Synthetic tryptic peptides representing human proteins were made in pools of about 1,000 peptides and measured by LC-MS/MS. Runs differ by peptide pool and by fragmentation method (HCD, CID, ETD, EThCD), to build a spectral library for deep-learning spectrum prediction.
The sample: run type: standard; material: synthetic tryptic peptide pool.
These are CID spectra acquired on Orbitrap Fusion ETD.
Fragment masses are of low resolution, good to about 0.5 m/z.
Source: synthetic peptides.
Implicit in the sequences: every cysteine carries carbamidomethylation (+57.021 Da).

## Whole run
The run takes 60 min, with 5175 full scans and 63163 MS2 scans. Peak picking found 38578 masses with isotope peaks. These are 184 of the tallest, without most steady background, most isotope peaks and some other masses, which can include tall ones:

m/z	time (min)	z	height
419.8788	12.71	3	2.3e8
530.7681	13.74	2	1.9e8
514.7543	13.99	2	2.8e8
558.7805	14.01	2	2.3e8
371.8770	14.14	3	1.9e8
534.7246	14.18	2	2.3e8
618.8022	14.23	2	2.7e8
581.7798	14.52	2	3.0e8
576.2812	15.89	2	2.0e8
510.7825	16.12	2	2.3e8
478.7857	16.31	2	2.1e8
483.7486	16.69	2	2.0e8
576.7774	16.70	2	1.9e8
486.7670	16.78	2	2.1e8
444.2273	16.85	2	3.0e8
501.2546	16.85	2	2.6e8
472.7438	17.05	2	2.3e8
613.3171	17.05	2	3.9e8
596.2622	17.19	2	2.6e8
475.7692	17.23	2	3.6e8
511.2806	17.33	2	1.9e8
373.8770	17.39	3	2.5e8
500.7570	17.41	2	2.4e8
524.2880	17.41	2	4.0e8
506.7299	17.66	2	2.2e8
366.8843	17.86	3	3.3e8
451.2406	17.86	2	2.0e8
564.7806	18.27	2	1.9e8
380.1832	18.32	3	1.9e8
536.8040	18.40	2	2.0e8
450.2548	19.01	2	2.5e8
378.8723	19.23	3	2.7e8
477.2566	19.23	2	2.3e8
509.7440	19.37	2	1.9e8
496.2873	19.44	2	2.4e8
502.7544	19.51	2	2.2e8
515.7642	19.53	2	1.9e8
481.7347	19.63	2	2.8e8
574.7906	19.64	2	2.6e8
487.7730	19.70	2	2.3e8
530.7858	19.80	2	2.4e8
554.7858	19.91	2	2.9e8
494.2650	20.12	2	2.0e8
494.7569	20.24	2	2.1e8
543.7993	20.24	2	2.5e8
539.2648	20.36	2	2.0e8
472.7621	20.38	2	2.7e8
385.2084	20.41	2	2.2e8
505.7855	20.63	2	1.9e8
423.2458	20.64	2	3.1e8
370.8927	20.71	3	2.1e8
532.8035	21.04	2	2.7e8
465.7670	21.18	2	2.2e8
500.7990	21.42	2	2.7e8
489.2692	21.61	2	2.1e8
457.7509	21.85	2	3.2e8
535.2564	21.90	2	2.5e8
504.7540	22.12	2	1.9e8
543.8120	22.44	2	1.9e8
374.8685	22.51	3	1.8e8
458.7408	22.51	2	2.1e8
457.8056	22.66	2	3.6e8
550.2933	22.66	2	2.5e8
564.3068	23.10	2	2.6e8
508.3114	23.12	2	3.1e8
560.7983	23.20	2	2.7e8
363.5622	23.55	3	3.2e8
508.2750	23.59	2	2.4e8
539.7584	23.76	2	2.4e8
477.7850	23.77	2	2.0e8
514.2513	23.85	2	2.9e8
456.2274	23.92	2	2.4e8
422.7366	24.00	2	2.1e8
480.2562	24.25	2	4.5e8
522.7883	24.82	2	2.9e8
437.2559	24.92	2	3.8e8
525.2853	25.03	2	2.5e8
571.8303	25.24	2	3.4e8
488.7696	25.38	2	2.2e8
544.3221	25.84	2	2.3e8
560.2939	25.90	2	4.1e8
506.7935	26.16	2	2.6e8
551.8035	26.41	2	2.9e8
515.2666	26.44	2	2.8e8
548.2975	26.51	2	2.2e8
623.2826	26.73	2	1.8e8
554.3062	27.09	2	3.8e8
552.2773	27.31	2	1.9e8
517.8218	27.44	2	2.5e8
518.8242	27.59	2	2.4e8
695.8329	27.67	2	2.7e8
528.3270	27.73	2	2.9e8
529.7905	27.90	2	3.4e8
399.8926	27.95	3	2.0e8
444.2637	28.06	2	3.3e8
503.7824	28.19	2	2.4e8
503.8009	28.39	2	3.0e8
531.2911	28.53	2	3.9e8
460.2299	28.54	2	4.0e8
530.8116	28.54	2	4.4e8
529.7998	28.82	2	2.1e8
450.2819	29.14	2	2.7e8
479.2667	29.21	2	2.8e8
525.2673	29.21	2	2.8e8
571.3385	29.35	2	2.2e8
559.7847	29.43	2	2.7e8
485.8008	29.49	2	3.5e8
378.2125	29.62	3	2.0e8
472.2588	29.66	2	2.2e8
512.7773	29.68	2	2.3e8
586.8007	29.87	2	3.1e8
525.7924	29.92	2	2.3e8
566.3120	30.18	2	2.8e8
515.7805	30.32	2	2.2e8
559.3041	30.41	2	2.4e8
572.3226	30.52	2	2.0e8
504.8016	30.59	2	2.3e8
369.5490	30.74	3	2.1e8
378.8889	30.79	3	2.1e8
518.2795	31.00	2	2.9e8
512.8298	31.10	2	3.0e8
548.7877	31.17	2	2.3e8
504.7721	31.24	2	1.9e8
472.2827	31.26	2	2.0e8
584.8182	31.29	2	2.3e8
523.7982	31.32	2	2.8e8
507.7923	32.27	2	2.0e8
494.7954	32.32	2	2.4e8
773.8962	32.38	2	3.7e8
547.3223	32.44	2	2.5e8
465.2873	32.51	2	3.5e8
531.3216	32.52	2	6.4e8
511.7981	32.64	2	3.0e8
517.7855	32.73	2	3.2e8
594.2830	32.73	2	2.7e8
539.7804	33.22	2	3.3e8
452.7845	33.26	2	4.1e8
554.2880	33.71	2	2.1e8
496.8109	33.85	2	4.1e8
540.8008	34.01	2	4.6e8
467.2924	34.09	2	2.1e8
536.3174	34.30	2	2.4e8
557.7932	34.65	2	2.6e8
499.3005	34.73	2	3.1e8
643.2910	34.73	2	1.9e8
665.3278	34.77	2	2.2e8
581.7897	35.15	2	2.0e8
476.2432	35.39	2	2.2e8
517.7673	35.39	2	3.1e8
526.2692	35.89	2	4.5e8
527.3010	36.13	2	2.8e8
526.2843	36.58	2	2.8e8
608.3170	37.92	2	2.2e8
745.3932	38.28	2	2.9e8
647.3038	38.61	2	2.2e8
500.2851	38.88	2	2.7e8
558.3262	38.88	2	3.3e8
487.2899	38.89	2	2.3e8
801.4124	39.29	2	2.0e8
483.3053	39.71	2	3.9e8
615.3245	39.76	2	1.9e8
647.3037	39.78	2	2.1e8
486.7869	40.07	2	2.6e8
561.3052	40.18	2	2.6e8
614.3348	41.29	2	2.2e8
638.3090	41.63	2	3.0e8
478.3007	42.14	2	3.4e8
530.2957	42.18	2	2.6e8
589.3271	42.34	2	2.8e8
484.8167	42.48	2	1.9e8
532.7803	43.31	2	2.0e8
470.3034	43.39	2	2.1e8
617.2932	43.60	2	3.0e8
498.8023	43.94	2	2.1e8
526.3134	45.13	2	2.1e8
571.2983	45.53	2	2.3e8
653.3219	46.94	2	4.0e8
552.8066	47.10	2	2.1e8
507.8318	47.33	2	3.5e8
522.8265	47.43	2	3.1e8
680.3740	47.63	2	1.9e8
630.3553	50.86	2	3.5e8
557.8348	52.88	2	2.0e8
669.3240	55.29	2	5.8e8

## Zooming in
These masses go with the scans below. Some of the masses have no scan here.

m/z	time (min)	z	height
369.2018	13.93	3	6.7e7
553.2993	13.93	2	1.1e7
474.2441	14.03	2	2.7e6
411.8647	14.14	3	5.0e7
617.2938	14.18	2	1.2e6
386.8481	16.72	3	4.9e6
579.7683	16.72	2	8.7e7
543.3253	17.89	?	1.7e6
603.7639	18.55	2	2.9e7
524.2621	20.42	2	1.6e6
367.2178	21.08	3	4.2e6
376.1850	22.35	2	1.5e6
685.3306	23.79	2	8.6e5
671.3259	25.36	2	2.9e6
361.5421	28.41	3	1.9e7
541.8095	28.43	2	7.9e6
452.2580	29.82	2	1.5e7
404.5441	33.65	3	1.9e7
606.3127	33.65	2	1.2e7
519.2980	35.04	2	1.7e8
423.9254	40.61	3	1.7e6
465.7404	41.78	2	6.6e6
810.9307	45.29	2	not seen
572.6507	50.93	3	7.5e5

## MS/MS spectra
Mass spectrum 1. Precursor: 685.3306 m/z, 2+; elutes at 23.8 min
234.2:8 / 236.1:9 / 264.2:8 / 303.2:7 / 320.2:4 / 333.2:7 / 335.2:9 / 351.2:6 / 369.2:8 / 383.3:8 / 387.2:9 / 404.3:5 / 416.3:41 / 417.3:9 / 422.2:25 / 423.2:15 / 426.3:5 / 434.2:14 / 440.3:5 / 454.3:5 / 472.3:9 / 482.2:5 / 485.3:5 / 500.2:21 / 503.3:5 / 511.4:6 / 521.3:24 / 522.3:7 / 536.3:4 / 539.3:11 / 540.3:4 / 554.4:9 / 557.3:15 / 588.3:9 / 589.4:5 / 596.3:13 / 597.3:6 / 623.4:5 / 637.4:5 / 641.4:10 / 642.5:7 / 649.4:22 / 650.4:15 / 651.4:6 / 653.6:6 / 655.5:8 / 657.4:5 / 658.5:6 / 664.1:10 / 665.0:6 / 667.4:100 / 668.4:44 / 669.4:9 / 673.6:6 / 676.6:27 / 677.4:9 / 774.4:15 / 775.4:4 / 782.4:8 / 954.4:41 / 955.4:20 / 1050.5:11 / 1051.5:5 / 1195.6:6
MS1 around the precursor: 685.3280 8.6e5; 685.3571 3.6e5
Peaks accounted for: y3 +IQR at 416.3; y5 +GD at 588.3; y7 +GE at 774.4; y9 +FE at 1050.5; b2 +YR at 320.2; b4 +FE at 596.3; b6 +GE at 782.4; b8 +GD at 954.4; b10 +IQ at 1195.6; p-H2O 2+ at 676.6; y3 13C at 417.3; b4 13C at 597.3; y7 13C at 775.4; b8 13C at 955.4; y9 13C at 1051.5
Peptide: YRFEGEGDIQR (99%)

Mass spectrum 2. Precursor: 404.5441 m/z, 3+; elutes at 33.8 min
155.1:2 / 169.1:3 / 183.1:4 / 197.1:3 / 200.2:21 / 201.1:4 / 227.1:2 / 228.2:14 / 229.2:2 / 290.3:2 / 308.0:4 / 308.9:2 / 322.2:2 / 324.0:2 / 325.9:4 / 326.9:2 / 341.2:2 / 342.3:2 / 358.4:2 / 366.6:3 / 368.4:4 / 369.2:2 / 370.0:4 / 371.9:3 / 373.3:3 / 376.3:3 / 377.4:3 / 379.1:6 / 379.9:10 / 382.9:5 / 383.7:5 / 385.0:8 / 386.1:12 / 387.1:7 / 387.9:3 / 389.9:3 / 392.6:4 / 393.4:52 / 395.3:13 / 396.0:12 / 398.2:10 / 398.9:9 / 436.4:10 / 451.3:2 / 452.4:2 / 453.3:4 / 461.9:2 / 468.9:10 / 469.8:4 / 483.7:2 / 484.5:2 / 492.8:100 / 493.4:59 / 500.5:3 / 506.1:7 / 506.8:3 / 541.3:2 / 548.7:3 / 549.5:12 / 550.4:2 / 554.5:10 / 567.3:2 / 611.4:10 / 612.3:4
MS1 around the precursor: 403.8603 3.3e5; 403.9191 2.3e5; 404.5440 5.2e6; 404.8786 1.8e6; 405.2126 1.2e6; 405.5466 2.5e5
Peaks accounted for: y2 +DR at 290.3; y6 2+ at 436.4; y7 2+ +L at 492.8; y8 2+ +L at 549.5; b2 +NL at 228.2; a2 at 200.2
Peptide: NLLRFDYDR (99%)

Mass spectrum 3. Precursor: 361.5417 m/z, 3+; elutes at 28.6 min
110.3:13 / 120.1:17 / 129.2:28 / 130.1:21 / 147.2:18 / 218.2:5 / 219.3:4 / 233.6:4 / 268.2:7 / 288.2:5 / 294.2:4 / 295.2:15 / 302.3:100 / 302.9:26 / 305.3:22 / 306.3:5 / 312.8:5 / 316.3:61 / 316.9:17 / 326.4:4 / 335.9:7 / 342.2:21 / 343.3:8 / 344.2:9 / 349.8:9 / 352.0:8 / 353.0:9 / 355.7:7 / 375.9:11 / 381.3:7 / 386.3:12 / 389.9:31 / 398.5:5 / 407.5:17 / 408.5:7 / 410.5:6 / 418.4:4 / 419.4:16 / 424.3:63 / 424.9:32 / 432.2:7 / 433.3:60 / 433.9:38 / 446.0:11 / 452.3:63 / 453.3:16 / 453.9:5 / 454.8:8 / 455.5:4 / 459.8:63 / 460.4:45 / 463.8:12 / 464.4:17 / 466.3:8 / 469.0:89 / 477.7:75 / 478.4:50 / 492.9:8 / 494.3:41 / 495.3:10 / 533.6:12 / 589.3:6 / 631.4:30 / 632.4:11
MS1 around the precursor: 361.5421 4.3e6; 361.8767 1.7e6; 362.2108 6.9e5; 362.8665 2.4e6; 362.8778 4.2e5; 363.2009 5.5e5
Peaks accounted for: y1 +K at 147.2; y2 +A at 218.2; y3 +S at 305.3; y4 +F at 452.3; y5 +H at 589.3; y5 2+ at 295.2; b2 +(-17.03)-QR at 268.2; b3 +L at 381.3; b4 +I at 494.3; b5 +H at 631.4; b5 2+ at 316.3; b6 2+ +F at 389.9; b7 2+ +S at 433.3; b8 2+ +A at 469.0; y1-H2O at 129.2; y3-NH3 at 288.2; Imm-F at 120.1; y4 13C at 453.3; b4 13C at 495.3; b5 13C at 632.4
Peptide: (-17.03)-QRLIHFSAK (99%)

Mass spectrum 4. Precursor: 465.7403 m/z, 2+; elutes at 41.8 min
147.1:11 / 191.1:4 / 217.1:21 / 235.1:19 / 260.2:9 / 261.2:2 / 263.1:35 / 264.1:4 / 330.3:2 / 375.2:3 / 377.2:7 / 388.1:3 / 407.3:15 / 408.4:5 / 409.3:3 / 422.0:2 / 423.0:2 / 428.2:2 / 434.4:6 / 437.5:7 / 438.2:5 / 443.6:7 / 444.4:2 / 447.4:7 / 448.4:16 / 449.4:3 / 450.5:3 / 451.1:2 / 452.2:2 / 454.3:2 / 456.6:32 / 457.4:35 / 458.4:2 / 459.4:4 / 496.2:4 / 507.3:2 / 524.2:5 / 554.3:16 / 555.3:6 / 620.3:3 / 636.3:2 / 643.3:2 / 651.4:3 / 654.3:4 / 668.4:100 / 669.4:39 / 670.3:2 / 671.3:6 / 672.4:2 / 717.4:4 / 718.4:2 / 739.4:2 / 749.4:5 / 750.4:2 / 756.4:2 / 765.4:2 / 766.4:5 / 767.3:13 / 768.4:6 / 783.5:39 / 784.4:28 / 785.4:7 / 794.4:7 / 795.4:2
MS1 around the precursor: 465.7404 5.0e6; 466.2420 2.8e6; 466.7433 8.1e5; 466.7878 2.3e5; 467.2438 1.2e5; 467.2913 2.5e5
Peaks accounted for: y1 +K at 147.1; y2 +I at 260.2; y3 +F at 407.3; y4 +F at 554.3; y5 +N at 668.4; y6 +D at 783.5; b2 +FD at 263.1; b3 +N at 377.2; b4 +F at 524.2; b5 +F at 671.3; y5-NH3 at 651.4; y6-H2O at 765.4; b4-NH3 at 507.3; b5-NH3 at 654.3; b6-NH3 at 767.3; a2 at 235.1; a4 at 496.2; a6 at 756.4; p-H2O 2+ at 456.6; y3 13C at 408.4; y4 13C at 555.3; y5 13C at 669.4; b5 13C at 672.4; b6-NH3 13C at 768.4
Peptide: FDNFFIK (99%)

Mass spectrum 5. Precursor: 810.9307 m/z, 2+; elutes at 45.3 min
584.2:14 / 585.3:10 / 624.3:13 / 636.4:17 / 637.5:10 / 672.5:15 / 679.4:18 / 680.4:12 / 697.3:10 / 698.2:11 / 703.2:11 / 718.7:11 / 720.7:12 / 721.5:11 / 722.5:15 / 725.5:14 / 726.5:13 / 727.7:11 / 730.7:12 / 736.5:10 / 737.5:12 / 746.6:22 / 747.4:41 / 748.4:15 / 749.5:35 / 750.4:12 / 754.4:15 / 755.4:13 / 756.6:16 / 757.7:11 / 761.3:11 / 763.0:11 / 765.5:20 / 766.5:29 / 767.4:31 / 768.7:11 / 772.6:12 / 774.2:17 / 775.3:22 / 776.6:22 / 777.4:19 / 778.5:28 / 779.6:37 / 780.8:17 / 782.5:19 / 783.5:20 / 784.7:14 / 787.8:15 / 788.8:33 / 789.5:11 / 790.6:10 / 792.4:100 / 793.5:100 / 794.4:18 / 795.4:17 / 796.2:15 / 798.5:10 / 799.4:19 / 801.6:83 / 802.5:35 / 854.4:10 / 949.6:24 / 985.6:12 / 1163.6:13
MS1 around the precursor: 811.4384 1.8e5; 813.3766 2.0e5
Peaks accounted for: y5 at 636.4; y6 +L at 749.5; y8 +SI at 949.6; y10 +DV at 1163.6; y13 2+ +QLE at 767.4; b6 at 672.5; b9 +SIL at 985.6; b8-H2O at 854.4; p-H2O 2+ at 801.6; y6 13C at 750.4
Peptide: SQLEDVSILQM(+15.99)TLK (90%)

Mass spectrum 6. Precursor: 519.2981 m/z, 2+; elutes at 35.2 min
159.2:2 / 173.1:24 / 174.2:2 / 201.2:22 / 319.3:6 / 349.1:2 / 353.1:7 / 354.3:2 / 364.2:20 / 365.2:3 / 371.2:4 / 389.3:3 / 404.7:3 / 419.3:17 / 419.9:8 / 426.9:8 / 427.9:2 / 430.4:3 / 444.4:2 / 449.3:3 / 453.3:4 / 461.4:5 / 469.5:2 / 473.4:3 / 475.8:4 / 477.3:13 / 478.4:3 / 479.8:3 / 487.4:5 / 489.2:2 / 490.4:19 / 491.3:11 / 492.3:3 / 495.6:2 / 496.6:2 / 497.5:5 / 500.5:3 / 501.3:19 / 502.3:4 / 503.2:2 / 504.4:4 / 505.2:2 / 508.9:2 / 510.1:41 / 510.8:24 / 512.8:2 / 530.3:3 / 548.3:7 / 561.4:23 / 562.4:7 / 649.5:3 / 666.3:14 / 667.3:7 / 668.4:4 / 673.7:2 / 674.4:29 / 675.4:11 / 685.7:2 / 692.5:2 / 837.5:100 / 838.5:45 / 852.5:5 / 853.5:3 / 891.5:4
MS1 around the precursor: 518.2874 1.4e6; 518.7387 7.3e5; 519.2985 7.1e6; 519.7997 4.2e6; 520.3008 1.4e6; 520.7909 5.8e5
Peaks accounted for: y3 +IEK at 389.3; y4 +T at 490.4; y5 +A at 561.4; y6 +I at 674.4; y7 +Y at 837.5; y7 2+ at 419.3; y8 2+ +L at 475.8; b2 +SL at 201.2; b3 +Y at 364.2; b4 +I at 477.3; b5 +A at 548.3; b6 +T at 649.5; b8 +IE at 891.5; b5-H2O at 530.3; a2 at 173.1; a4 at 449.3; p-H2O 2+ at 510.1; b3 13C at 365.2; b4 13C at 478.4; y5 13C at 562.4; y6 13C at 675.4; y7 13C at 838.5
Peptide: SLYIATIEK (99%)

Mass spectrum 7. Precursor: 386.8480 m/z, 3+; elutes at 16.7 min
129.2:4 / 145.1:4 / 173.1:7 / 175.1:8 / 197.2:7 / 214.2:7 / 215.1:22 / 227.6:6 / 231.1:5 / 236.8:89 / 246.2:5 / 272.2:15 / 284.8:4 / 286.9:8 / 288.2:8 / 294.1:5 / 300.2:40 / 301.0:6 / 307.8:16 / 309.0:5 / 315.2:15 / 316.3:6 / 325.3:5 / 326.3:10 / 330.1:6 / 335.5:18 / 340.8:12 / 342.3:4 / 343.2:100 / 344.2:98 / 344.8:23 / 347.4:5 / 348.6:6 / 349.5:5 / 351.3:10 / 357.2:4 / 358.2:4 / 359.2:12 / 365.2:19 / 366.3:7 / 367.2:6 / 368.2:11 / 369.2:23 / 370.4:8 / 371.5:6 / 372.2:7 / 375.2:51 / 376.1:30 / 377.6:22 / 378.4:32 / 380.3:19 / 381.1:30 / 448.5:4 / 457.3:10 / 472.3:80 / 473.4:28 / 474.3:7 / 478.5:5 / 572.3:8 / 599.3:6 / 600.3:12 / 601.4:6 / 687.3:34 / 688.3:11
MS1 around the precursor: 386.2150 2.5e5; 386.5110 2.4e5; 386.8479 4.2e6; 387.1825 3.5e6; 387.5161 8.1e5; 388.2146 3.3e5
Peaks accounted for: y1 +R at 175.1; y2 +A at 246.2; y3 +E at 375.2; y4 +P at 472.3; y4 2+ at 236.8; b2 +RW at 343.2; b4 +ND at 572.3; b5 +D at 687.3; y3-H2O at 357.2; a1 at 129.2; a2 at 315.2; b3 or b7 2+ at 457.3; p-H2O 3+ at 381.1; y4 13C at 473.4; b5 13C at 688.3
Peptide: RWNDDPEAR (99%)

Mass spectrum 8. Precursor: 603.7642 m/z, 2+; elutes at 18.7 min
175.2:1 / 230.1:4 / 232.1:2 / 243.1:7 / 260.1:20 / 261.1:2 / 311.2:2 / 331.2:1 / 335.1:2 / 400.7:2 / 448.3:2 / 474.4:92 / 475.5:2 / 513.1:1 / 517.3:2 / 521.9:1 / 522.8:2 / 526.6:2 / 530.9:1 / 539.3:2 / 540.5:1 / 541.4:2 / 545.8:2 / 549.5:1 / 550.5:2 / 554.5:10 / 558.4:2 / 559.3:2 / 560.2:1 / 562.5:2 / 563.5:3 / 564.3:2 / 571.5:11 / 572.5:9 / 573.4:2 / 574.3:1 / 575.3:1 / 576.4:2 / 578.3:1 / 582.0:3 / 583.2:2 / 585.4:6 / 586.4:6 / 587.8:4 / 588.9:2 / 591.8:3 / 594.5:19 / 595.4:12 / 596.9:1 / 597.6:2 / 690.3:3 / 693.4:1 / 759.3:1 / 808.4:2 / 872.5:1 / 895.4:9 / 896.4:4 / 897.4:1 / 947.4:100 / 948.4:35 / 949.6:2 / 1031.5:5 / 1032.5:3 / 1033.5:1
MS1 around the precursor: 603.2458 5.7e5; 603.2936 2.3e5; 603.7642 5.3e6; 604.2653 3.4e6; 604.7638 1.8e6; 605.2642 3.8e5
Peaks accounted for: y3 +LCR at 448.3; y5 +NQ at 690.3; y7 +PC at 947.4; y7 2+ at 474.4; y8 2+ +C at 554.5; b2 +VC at 260.1; b2-NH3 at 243.1; a2 at 232.1; p-H2O 2+ at 594.5; y7 13C at 948.4
Peptide: VCPCNQLCR (99%)

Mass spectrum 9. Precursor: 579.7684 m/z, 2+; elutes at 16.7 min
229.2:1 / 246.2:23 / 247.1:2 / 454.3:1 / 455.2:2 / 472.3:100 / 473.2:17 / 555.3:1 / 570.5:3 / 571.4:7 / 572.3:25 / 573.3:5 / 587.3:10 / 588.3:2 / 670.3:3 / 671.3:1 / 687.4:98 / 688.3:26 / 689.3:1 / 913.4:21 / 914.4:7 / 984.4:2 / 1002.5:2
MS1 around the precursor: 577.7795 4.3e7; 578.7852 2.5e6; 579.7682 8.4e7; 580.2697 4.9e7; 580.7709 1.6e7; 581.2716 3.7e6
The same neutral mass as scan 7, in a different charge state and at about the same time. Recurring here: that scan's b4, b5, y2 and y4.
Peaks accounted for: y2 +AR at 246.2; y4 +PE at 472.3; y5 +D at 587.3; b4 at 572.3; b5 +D at 687.4; b7 +PE at 913.4; y2-NH3 at 229.2; y4-H2O at 454.3; y4-NH3 at 455.2; b4-NH3 at 555.3; b5-NH3 at 670.3; y4 13C at 473.2; b4 13C at 573.3; y5 13C at 588.3; b5-NH3 13C at 671.3; b5 13C at 688.3; b7 13C at 914.4
Peptide: RWNDDPEAR (99%)

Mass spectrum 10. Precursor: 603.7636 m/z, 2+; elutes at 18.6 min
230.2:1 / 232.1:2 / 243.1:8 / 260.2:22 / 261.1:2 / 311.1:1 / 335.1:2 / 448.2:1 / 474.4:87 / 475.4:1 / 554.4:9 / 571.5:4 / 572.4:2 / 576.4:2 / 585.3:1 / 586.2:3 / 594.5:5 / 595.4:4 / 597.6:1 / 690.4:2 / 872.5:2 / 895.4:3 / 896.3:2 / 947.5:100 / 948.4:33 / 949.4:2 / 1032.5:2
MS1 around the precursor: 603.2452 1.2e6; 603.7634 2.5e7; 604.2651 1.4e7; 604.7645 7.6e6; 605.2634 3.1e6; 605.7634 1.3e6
Same precursor as scan 8 and at about the same time. Shared peaks include that scan's b2, y3, y7, y7 2+ and y8 2+.
Peaks accounted for: y2 +CR at 335.1; y3 +L at 448.2; y7 at 947.5; y7 2+ at 474.4; y8 2+ +C at 554.4; b2 +VC at 260.2; b7 at 872.5; b8 +C at 1032.5; b2-NH3 at 243.1; a2 at 232.1; y7 13C at 948.4
Peptide: VCPCNQLCR (99%)

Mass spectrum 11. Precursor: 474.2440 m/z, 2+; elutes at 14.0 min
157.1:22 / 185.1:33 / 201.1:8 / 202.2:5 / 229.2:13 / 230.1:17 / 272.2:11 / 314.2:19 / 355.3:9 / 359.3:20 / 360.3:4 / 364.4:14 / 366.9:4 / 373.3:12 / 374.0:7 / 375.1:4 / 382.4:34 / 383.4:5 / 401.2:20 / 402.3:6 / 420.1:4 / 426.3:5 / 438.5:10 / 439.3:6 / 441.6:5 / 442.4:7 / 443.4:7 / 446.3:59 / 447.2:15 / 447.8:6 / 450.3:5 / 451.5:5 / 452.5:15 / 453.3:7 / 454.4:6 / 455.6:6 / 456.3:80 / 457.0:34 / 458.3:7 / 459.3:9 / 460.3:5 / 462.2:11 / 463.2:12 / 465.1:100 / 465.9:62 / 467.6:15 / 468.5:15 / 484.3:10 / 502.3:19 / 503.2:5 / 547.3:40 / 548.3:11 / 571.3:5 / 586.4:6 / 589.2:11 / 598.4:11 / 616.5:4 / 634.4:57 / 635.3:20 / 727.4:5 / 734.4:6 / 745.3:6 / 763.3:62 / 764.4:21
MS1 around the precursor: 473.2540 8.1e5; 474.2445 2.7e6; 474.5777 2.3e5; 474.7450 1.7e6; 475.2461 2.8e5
Peaks accounted for: y2 +PR at 272.2; y3 +S at 359.3; y4 +S at 446.3; y5 +T at 547.3; y6 +S at 634.4; y7 +E at 763.3; y7 2+ at 382.4; b2 +AL at 185.1; b3 +E at 314.2; b4 +S at 401.2; b5 +T at 502.3; b6 +S at 589.2; b5-H2O at 484.3; b6-H2O at 571.3; a2 or y1-H2O at 157.1; a4 or y7-H2O 2+ at 373.3; p-H2O 2+ at 465.1; y3 13C at 360.3; b4 13C at 402.3; y4 13C at 447.2; b5 13C at 503.2; y5 13C at 548.3; y6 13C at 635.3; y7 13C at 764.4
Peptide: ALESTSSPR (99%)

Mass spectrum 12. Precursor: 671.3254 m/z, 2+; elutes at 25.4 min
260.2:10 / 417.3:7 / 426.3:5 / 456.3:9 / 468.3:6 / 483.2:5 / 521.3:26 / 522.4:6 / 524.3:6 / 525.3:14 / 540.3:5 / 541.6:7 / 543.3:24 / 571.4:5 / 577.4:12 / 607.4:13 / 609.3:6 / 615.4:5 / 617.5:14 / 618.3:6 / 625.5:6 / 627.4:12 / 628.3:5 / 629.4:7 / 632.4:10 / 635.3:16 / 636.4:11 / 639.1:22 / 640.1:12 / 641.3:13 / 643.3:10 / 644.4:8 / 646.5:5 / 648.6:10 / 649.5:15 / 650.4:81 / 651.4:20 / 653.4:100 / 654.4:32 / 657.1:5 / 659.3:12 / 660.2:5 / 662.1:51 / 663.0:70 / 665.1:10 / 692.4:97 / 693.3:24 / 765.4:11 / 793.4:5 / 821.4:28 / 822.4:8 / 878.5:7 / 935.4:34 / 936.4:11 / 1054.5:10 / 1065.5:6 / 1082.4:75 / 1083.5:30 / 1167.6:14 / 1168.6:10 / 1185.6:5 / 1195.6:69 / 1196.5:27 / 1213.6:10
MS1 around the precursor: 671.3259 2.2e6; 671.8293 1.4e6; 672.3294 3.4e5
Peaks accounted for: y2 +LK at 260.2; y5 +GGF at 521.3; y6 +E at 650.4; y7 +D at 765.4; y10 +QYE at 1185.6; b4 at 577.4; b5 +D at 692.4; b6 +E at 821.4; b7 +G at 878.5; b8 +G at 935.4; b8 2+ at 468.3; b9 +F at 1082.4; b10 +L at 1195.6; y6-H2O at 632.4; b9-NH3 at 1065.5; a6 at 793.4; a9 at 1054.5; y10-H2O or a10 at 1167.6; p-H2O 2+ at 662.1; y5 13C at 522.4; y6 13C at 651.4; b5 13C at 693.3; b6 13C at 822.4; b8 13C at 936.4; b9 13C at 1083.5; b10 13C at 1196.5
Peptide: RQYEDEGGFLK (99%)

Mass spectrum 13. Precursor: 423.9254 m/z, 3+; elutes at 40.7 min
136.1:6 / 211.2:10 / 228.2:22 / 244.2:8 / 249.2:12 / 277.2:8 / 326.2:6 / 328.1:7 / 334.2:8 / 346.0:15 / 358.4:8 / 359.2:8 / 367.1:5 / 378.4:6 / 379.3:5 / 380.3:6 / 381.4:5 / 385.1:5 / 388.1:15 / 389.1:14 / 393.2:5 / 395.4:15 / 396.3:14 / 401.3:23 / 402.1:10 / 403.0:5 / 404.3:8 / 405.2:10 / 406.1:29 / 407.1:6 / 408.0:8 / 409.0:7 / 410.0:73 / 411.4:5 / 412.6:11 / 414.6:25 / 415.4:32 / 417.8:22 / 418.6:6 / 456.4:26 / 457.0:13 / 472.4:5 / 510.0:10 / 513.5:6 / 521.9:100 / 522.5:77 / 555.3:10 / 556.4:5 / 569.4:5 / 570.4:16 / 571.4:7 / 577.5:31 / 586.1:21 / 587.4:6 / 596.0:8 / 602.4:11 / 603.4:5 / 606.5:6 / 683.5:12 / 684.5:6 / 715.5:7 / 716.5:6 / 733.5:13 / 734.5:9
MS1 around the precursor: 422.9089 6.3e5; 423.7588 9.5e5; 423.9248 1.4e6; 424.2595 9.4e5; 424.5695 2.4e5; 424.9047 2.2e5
Peaks accounted for: y3 +KLK at 388.1; y5 +DV at 602.4; y6 +L at 715.5; y6 2+ at 358.4; y7 2+ +V at 408.0; y9 2+ +MP at 521.9; y10 2+ +Q at 586.1; b2 +VQ at 228.2; b3 +M at 359.2; b5 +PV at 555.3; b2-NH3 at 211.2; y8 2+ or b4 at 456.4; b5 13C at 556.4; y5 13C at 603.4
Peptide: VQMPVLDVKLK (99%)

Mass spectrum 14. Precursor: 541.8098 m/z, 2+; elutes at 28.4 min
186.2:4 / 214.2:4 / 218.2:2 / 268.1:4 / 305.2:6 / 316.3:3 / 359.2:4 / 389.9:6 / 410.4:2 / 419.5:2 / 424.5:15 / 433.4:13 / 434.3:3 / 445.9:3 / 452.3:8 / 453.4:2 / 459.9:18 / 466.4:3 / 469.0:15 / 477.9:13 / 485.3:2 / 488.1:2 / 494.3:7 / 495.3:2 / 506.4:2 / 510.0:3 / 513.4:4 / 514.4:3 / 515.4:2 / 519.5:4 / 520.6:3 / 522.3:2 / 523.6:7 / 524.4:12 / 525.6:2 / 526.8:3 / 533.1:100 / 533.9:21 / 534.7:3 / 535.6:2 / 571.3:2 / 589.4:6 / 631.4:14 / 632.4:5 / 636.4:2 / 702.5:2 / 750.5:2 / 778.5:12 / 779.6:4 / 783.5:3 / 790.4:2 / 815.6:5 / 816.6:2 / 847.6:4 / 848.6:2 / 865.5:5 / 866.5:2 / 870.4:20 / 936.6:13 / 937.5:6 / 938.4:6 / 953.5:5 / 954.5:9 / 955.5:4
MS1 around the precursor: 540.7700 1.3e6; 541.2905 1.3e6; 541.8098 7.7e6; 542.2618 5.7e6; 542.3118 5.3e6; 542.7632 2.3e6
Same neutral mass as scan 3, at another charge and at about the same time. Recurring here: scan 3's b4, b5, b7 2+, b8 2+, y2, y3, y4 and y5.
Peaks accounted for: y2 +AK at 218.2; y3 +S at 305.2; y4 +F at 452.3; y5 +H at 589.4; y7 +LI at 815.6; b2 +(-17.03)-QR at 268.1; b4 +LI at 494.3; b5 +H at 631.4; b6 +F at 778.5; b7 +S at 865.5; b7 2+ at 433.4; b8 +A at 936.6; b8 2+ at 469.0; y5-H2O at 571.3; y8-H2O at 953.5; y8-NH3 at 954.5; b7-H2O at 847.6; a4 at 466.4; p-H2O 2+ at 533.1; y4 13C at 453.4; b4 13C at 495.3; b5 13C at 632.4; b6 13C at 779.6; y7 13C at 816.6; b7 13C at 866.5; b8 13C at 937.5; y8-NH3 13C at 955.5
Peptide: (-17.03)-QRLIHFSAK (99%)

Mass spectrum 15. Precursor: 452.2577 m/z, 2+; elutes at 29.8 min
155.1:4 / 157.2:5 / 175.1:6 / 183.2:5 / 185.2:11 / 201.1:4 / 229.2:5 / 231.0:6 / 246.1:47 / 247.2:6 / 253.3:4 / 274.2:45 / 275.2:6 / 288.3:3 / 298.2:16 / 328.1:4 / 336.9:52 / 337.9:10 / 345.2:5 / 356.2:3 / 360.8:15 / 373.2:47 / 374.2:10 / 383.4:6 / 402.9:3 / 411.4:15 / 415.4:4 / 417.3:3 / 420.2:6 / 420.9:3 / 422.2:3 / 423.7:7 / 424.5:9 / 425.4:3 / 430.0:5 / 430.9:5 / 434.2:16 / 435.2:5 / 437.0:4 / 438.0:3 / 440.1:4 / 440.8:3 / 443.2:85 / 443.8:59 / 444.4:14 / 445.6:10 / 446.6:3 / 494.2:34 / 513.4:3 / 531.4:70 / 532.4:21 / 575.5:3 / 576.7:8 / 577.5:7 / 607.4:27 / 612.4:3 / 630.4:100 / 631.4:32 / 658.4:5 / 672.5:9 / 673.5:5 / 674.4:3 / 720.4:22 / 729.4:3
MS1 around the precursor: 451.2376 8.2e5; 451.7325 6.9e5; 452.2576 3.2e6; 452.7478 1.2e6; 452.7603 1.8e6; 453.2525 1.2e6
Peaks accounted for: y5 at 531.4; y6 +V at 630.4; b4 at 373.2; b8 at 729.4; y1-H2O at 157.2; y5-H2O at 513.4; b2-H2O at 185.2; a3 at 246.1; a4 at 345.2; y2 or b3 at 274.2; p-H2O 2+ at 443.2; b4 13C at 374.2; y5 13C at 532.4; y6 13C at 631.4
Peptide: MAAVSGLVR (55%)

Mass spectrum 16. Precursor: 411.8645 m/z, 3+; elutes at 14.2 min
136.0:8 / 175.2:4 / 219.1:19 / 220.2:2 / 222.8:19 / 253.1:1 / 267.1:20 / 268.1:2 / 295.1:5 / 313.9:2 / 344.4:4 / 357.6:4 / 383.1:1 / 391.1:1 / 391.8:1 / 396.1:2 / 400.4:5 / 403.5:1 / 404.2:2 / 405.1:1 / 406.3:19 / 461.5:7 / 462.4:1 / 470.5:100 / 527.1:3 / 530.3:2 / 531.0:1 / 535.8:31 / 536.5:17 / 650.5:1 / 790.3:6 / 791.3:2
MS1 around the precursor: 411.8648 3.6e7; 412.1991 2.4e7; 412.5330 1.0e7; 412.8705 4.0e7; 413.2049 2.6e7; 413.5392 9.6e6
Peaks accounted for: y1 +R at 175.2; y3 2+ +LR at 222.8; y5 2+ +NE at 344.4; y7 2+ +DH at 470.5; y8 2+ +M at 535.8; y8 3+ at 357.6; b2 +YM at 295.1; b6 at 790.3; a2 at 267.1; p-H2O 3+ at 406.3; b6 13C at 791.3
Peptide: YMDHNELRR (98%)

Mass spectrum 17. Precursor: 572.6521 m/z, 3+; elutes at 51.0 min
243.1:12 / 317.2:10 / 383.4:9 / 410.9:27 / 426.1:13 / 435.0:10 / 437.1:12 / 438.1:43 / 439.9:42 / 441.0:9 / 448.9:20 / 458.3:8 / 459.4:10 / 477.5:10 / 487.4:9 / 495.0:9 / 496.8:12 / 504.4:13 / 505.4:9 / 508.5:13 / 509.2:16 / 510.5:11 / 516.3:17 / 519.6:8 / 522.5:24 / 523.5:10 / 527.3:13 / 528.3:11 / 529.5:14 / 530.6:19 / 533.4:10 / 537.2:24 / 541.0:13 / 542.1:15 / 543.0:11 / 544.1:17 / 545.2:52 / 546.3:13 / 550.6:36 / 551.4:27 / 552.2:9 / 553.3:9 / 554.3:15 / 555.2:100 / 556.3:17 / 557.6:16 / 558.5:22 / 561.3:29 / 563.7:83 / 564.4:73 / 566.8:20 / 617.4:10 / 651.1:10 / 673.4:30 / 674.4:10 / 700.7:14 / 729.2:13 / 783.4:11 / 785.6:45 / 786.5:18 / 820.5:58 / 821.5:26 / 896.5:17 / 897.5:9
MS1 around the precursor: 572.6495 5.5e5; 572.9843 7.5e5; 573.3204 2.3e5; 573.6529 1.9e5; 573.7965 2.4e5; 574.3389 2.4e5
Peaks accounted for: y3 +GIK at 317.2; y5 +EV at 545.2; y6 +Q at 673.4; y7 +F at 820.5; y7 2+ at 410.9; b6 at 783.4; b7 +L at 896.5; b7 2+ at 448.9; b8 2+ +F at 522.5; b10 2+ +QE at 651.1; b11 2+ +V at 700.7; b12 2+ +G at 729.2; b13 2+ +I at 785.6; b7-H2O 2+ at 439.9; y5 13C at 546.3; y6 13C at 674.4; y7 13C at 821.5; b7 13C at 897.5
Peptide: KYYLQSLFQEVGIK (99%)

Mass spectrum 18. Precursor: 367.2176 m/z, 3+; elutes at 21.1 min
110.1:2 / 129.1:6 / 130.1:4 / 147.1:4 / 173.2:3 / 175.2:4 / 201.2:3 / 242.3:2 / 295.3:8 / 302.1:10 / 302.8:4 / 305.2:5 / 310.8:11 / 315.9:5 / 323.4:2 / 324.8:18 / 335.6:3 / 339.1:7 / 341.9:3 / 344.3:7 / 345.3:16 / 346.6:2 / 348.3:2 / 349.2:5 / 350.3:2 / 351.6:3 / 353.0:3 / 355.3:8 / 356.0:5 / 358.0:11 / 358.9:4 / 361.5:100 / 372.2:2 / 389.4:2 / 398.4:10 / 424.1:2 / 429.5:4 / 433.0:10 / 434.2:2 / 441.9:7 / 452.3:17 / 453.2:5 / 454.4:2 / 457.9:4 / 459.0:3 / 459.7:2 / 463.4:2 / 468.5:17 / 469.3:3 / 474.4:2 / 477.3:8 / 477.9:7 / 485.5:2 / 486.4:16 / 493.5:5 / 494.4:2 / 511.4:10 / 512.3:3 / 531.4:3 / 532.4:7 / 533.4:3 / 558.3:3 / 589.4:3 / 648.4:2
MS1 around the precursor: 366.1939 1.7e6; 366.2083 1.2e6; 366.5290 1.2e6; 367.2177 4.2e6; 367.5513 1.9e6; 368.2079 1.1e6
Against scan 14, this peptide measures about 17.03 Da heavier. Recurring here: scan 14's y3, y4 and y5. Shifted by that mass, divided by the ion's charge: that scan's b4 to 511.4, b5 to 648.4, b8 2+ to 477.3.
Peaks accounted for: y1 +K at 147.1; y3 +SA at 305.2; y4 +F at 452.3; y5 +H at 589.4; y5 2+ at 295.3; y8 2+ +RLI at 486.4; b4 at 511.4; b5 +H at 648.4; b8 2+ +FSA at 477.3; b7-H2O 2+ at 433.0; b8-H2O 2+ at 468.5; b5 2+ or y8 3+ at 324.8; b3 or b6 2+ at 398.4; p-H2O 3+ at 361.5; Imm-H at 110.1; y4 13C at 453.2; b4 13C at 512.3
Peptide: QRLIHFSAK (99%)

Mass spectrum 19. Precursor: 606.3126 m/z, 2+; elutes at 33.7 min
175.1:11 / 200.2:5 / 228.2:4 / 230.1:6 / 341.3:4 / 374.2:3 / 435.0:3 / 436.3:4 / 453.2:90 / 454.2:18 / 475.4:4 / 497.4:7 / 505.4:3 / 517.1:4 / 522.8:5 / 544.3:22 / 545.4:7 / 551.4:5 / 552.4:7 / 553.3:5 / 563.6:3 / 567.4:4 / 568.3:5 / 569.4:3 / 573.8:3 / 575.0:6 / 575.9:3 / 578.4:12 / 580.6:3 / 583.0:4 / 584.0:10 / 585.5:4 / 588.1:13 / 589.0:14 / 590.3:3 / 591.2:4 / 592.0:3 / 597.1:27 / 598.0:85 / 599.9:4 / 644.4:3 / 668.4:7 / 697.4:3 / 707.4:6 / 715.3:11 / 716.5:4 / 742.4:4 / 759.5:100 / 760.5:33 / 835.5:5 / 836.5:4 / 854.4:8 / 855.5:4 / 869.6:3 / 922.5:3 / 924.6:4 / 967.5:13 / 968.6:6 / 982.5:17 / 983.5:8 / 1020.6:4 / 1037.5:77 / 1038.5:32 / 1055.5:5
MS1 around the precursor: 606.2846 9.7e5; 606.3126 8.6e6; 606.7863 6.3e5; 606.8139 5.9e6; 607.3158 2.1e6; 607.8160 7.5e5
Peaks accounted for: y1 +R at 175.1; y3 +YD at 453.2; y4 +D at 568.3; y5 +F at 715.3; b2 +NL at 228.2; b3 +L at 341.3; b4 +R at 497.4; b5 +F at 644.4; b6 +D at 759.5; b7 +Y at 922.5; b8 +D at 1037.5; y5-H2O at 697.4; y6-NH3 at 854.4; y7-NH3 at 967.5; b6-NH3 at 742.4; b8-NH3 at 1020.6; a2 at 200.2; p-H2O 2+ at 597.1; y3 13C at 454.2; y5 13C at 716.5; b6 13C at 760.5; y6-NH3 13C at 855.5; y7-NH3 13C at 968.6; b8 13C at 1038.5
Peptide: NLLRFDYDR (99%)

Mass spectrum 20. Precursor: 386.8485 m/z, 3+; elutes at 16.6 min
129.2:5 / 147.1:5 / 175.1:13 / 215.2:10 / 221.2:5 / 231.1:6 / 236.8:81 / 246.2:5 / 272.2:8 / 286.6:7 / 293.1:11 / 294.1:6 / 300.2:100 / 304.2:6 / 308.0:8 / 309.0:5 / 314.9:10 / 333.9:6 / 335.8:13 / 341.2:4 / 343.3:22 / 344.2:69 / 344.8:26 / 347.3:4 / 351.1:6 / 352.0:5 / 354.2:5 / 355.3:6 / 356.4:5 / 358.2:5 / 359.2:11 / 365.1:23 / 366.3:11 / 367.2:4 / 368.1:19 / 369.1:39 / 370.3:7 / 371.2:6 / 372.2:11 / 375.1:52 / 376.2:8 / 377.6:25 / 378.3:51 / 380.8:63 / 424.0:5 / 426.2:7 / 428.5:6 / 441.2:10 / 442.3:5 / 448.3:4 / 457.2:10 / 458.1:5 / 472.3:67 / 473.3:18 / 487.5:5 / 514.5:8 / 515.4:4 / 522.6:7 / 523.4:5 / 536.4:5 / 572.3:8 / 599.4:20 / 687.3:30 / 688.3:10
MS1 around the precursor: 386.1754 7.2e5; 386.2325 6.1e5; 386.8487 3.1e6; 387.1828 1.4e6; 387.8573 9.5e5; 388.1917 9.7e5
The same neutral mass as scan 9, at another charge and at about the same time. Shared peaks include that scan's b4, b5, y2 and y4.
Peaks accounted for: y1 +R at 175.1; y2 +A at 246.2; y3 +E at 375.1; y4 +P at 472.3; y4 2+ at 236.8; b2 +RW at 343.3; b4 +ND at 572.3; b5 +D at 687.3; b5 2+ at 344.2; a1 at 129.2; b3 or b7 2+ at 457.2; p-H2O 3+ at 380.8; y3 13C at 376.2; y4 13C at 473.3; b5 13C at 688.3
Peptide: RWNDDPEAR (99%)

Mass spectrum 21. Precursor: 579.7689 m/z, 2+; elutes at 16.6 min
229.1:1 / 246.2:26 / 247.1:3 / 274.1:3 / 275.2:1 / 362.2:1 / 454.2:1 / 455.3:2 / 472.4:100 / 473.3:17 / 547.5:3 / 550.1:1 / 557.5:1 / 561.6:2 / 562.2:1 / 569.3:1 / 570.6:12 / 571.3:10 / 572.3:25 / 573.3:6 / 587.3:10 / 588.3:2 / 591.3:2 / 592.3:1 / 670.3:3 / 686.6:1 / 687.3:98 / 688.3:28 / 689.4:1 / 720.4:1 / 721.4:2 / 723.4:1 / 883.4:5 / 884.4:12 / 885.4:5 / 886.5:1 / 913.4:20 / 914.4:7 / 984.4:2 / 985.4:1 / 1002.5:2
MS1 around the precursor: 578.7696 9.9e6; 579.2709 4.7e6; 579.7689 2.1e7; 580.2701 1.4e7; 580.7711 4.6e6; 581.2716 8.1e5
Same neutral mass as scan 20, at another charge and at about the same time. Shared peaks include scan 20's b4, b5, y2 and y4.
Peaks accounted for: y2 +AR at 246.2; y4 +PE at 472.4; y5 +D at 587.3; b4 at 572.3; b5 +D at 687.3; b7 +PE at 913.4; b5-NH3 at 670.3; p-H2O 2+ at 570.6; y4 13C at 473.3; b4 13C at 573.3; y5 13C at 588.3; b5 13C at 688.3; b7 13C at 914.4
Peptide: RWNDDPEAR (99%)

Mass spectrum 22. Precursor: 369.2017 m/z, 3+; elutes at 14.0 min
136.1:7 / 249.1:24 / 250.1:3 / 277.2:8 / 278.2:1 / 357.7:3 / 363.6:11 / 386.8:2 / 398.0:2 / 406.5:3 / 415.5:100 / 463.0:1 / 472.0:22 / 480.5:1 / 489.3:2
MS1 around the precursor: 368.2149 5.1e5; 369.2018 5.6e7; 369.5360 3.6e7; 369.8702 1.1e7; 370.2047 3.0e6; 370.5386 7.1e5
Peaks accounted for: y6 2+ at 386.8; y7 2+ +G at 415.5; y8 2+ +L at 472.0; b2 +YL at 277.2; a2 at 249.1; p-H2O 3+ at 363.6
Peptide: YLGHRFQGK (99%)

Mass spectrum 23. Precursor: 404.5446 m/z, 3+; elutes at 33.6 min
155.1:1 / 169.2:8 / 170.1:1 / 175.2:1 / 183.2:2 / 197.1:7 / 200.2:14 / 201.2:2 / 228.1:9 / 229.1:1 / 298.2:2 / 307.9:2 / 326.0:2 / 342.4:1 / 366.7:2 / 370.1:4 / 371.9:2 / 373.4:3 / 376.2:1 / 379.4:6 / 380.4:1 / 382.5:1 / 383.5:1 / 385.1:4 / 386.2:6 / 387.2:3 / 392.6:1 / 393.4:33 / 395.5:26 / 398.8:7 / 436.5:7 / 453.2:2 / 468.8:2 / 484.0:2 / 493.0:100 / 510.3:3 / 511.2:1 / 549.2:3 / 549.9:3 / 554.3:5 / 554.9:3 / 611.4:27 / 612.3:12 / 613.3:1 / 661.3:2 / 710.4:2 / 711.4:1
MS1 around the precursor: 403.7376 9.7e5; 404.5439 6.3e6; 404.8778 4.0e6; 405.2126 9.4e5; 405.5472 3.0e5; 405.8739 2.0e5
The same precursor as scan 2 and at about the same time. The peaks in common include scan 2's b2, y6 2+, y7 2+ and y8 2+.
Peaks accounted for: y3 +YDR at 453.2; y6 2+ +RFD at 436.5; y7 2+ +L at 493.0; y8 2+ +L at 549.2; b2 +NL at 228.1; a2 at 200.2
Peptide: NLLRFDYDR (95%)

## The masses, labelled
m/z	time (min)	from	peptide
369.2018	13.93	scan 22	YLGHRFQGK
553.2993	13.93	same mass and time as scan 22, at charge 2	YLGHRFQGK
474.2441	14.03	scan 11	ALESTSSPR
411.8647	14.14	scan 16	YMDHNELRR
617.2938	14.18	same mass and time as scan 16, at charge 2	YMDHNELRR
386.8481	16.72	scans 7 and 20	RWNDDPEAR
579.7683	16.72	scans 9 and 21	RWNDDPEAR
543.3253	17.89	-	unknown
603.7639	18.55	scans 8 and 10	VCPCNQLCR
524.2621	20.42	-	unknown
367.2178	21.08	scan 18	QRLIHFSAK
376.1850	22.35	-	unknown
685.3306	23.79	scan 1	YRFEGEGDIQR
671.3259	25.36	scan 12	RQYEDEGGFLK
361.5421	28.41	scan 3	(-17.03)-QRLIHFSAK
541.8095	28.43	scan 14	(-17.03)-QRLIHFSAK
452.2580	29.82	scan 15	MAAVSGLVR (uncertain)
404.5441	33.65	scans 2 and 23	NLLRFDYDR
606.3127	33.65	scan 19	NLLRFDYDR
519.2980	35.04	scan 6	SLYIATIEK
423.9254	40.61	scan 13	VQMPVLDVKLK
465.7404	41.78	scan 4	FDNFFIK
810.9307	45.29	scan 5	SQLEDVSILQM(+15.99)TLK
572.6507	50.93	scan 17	KYYLQSLFQEVGIK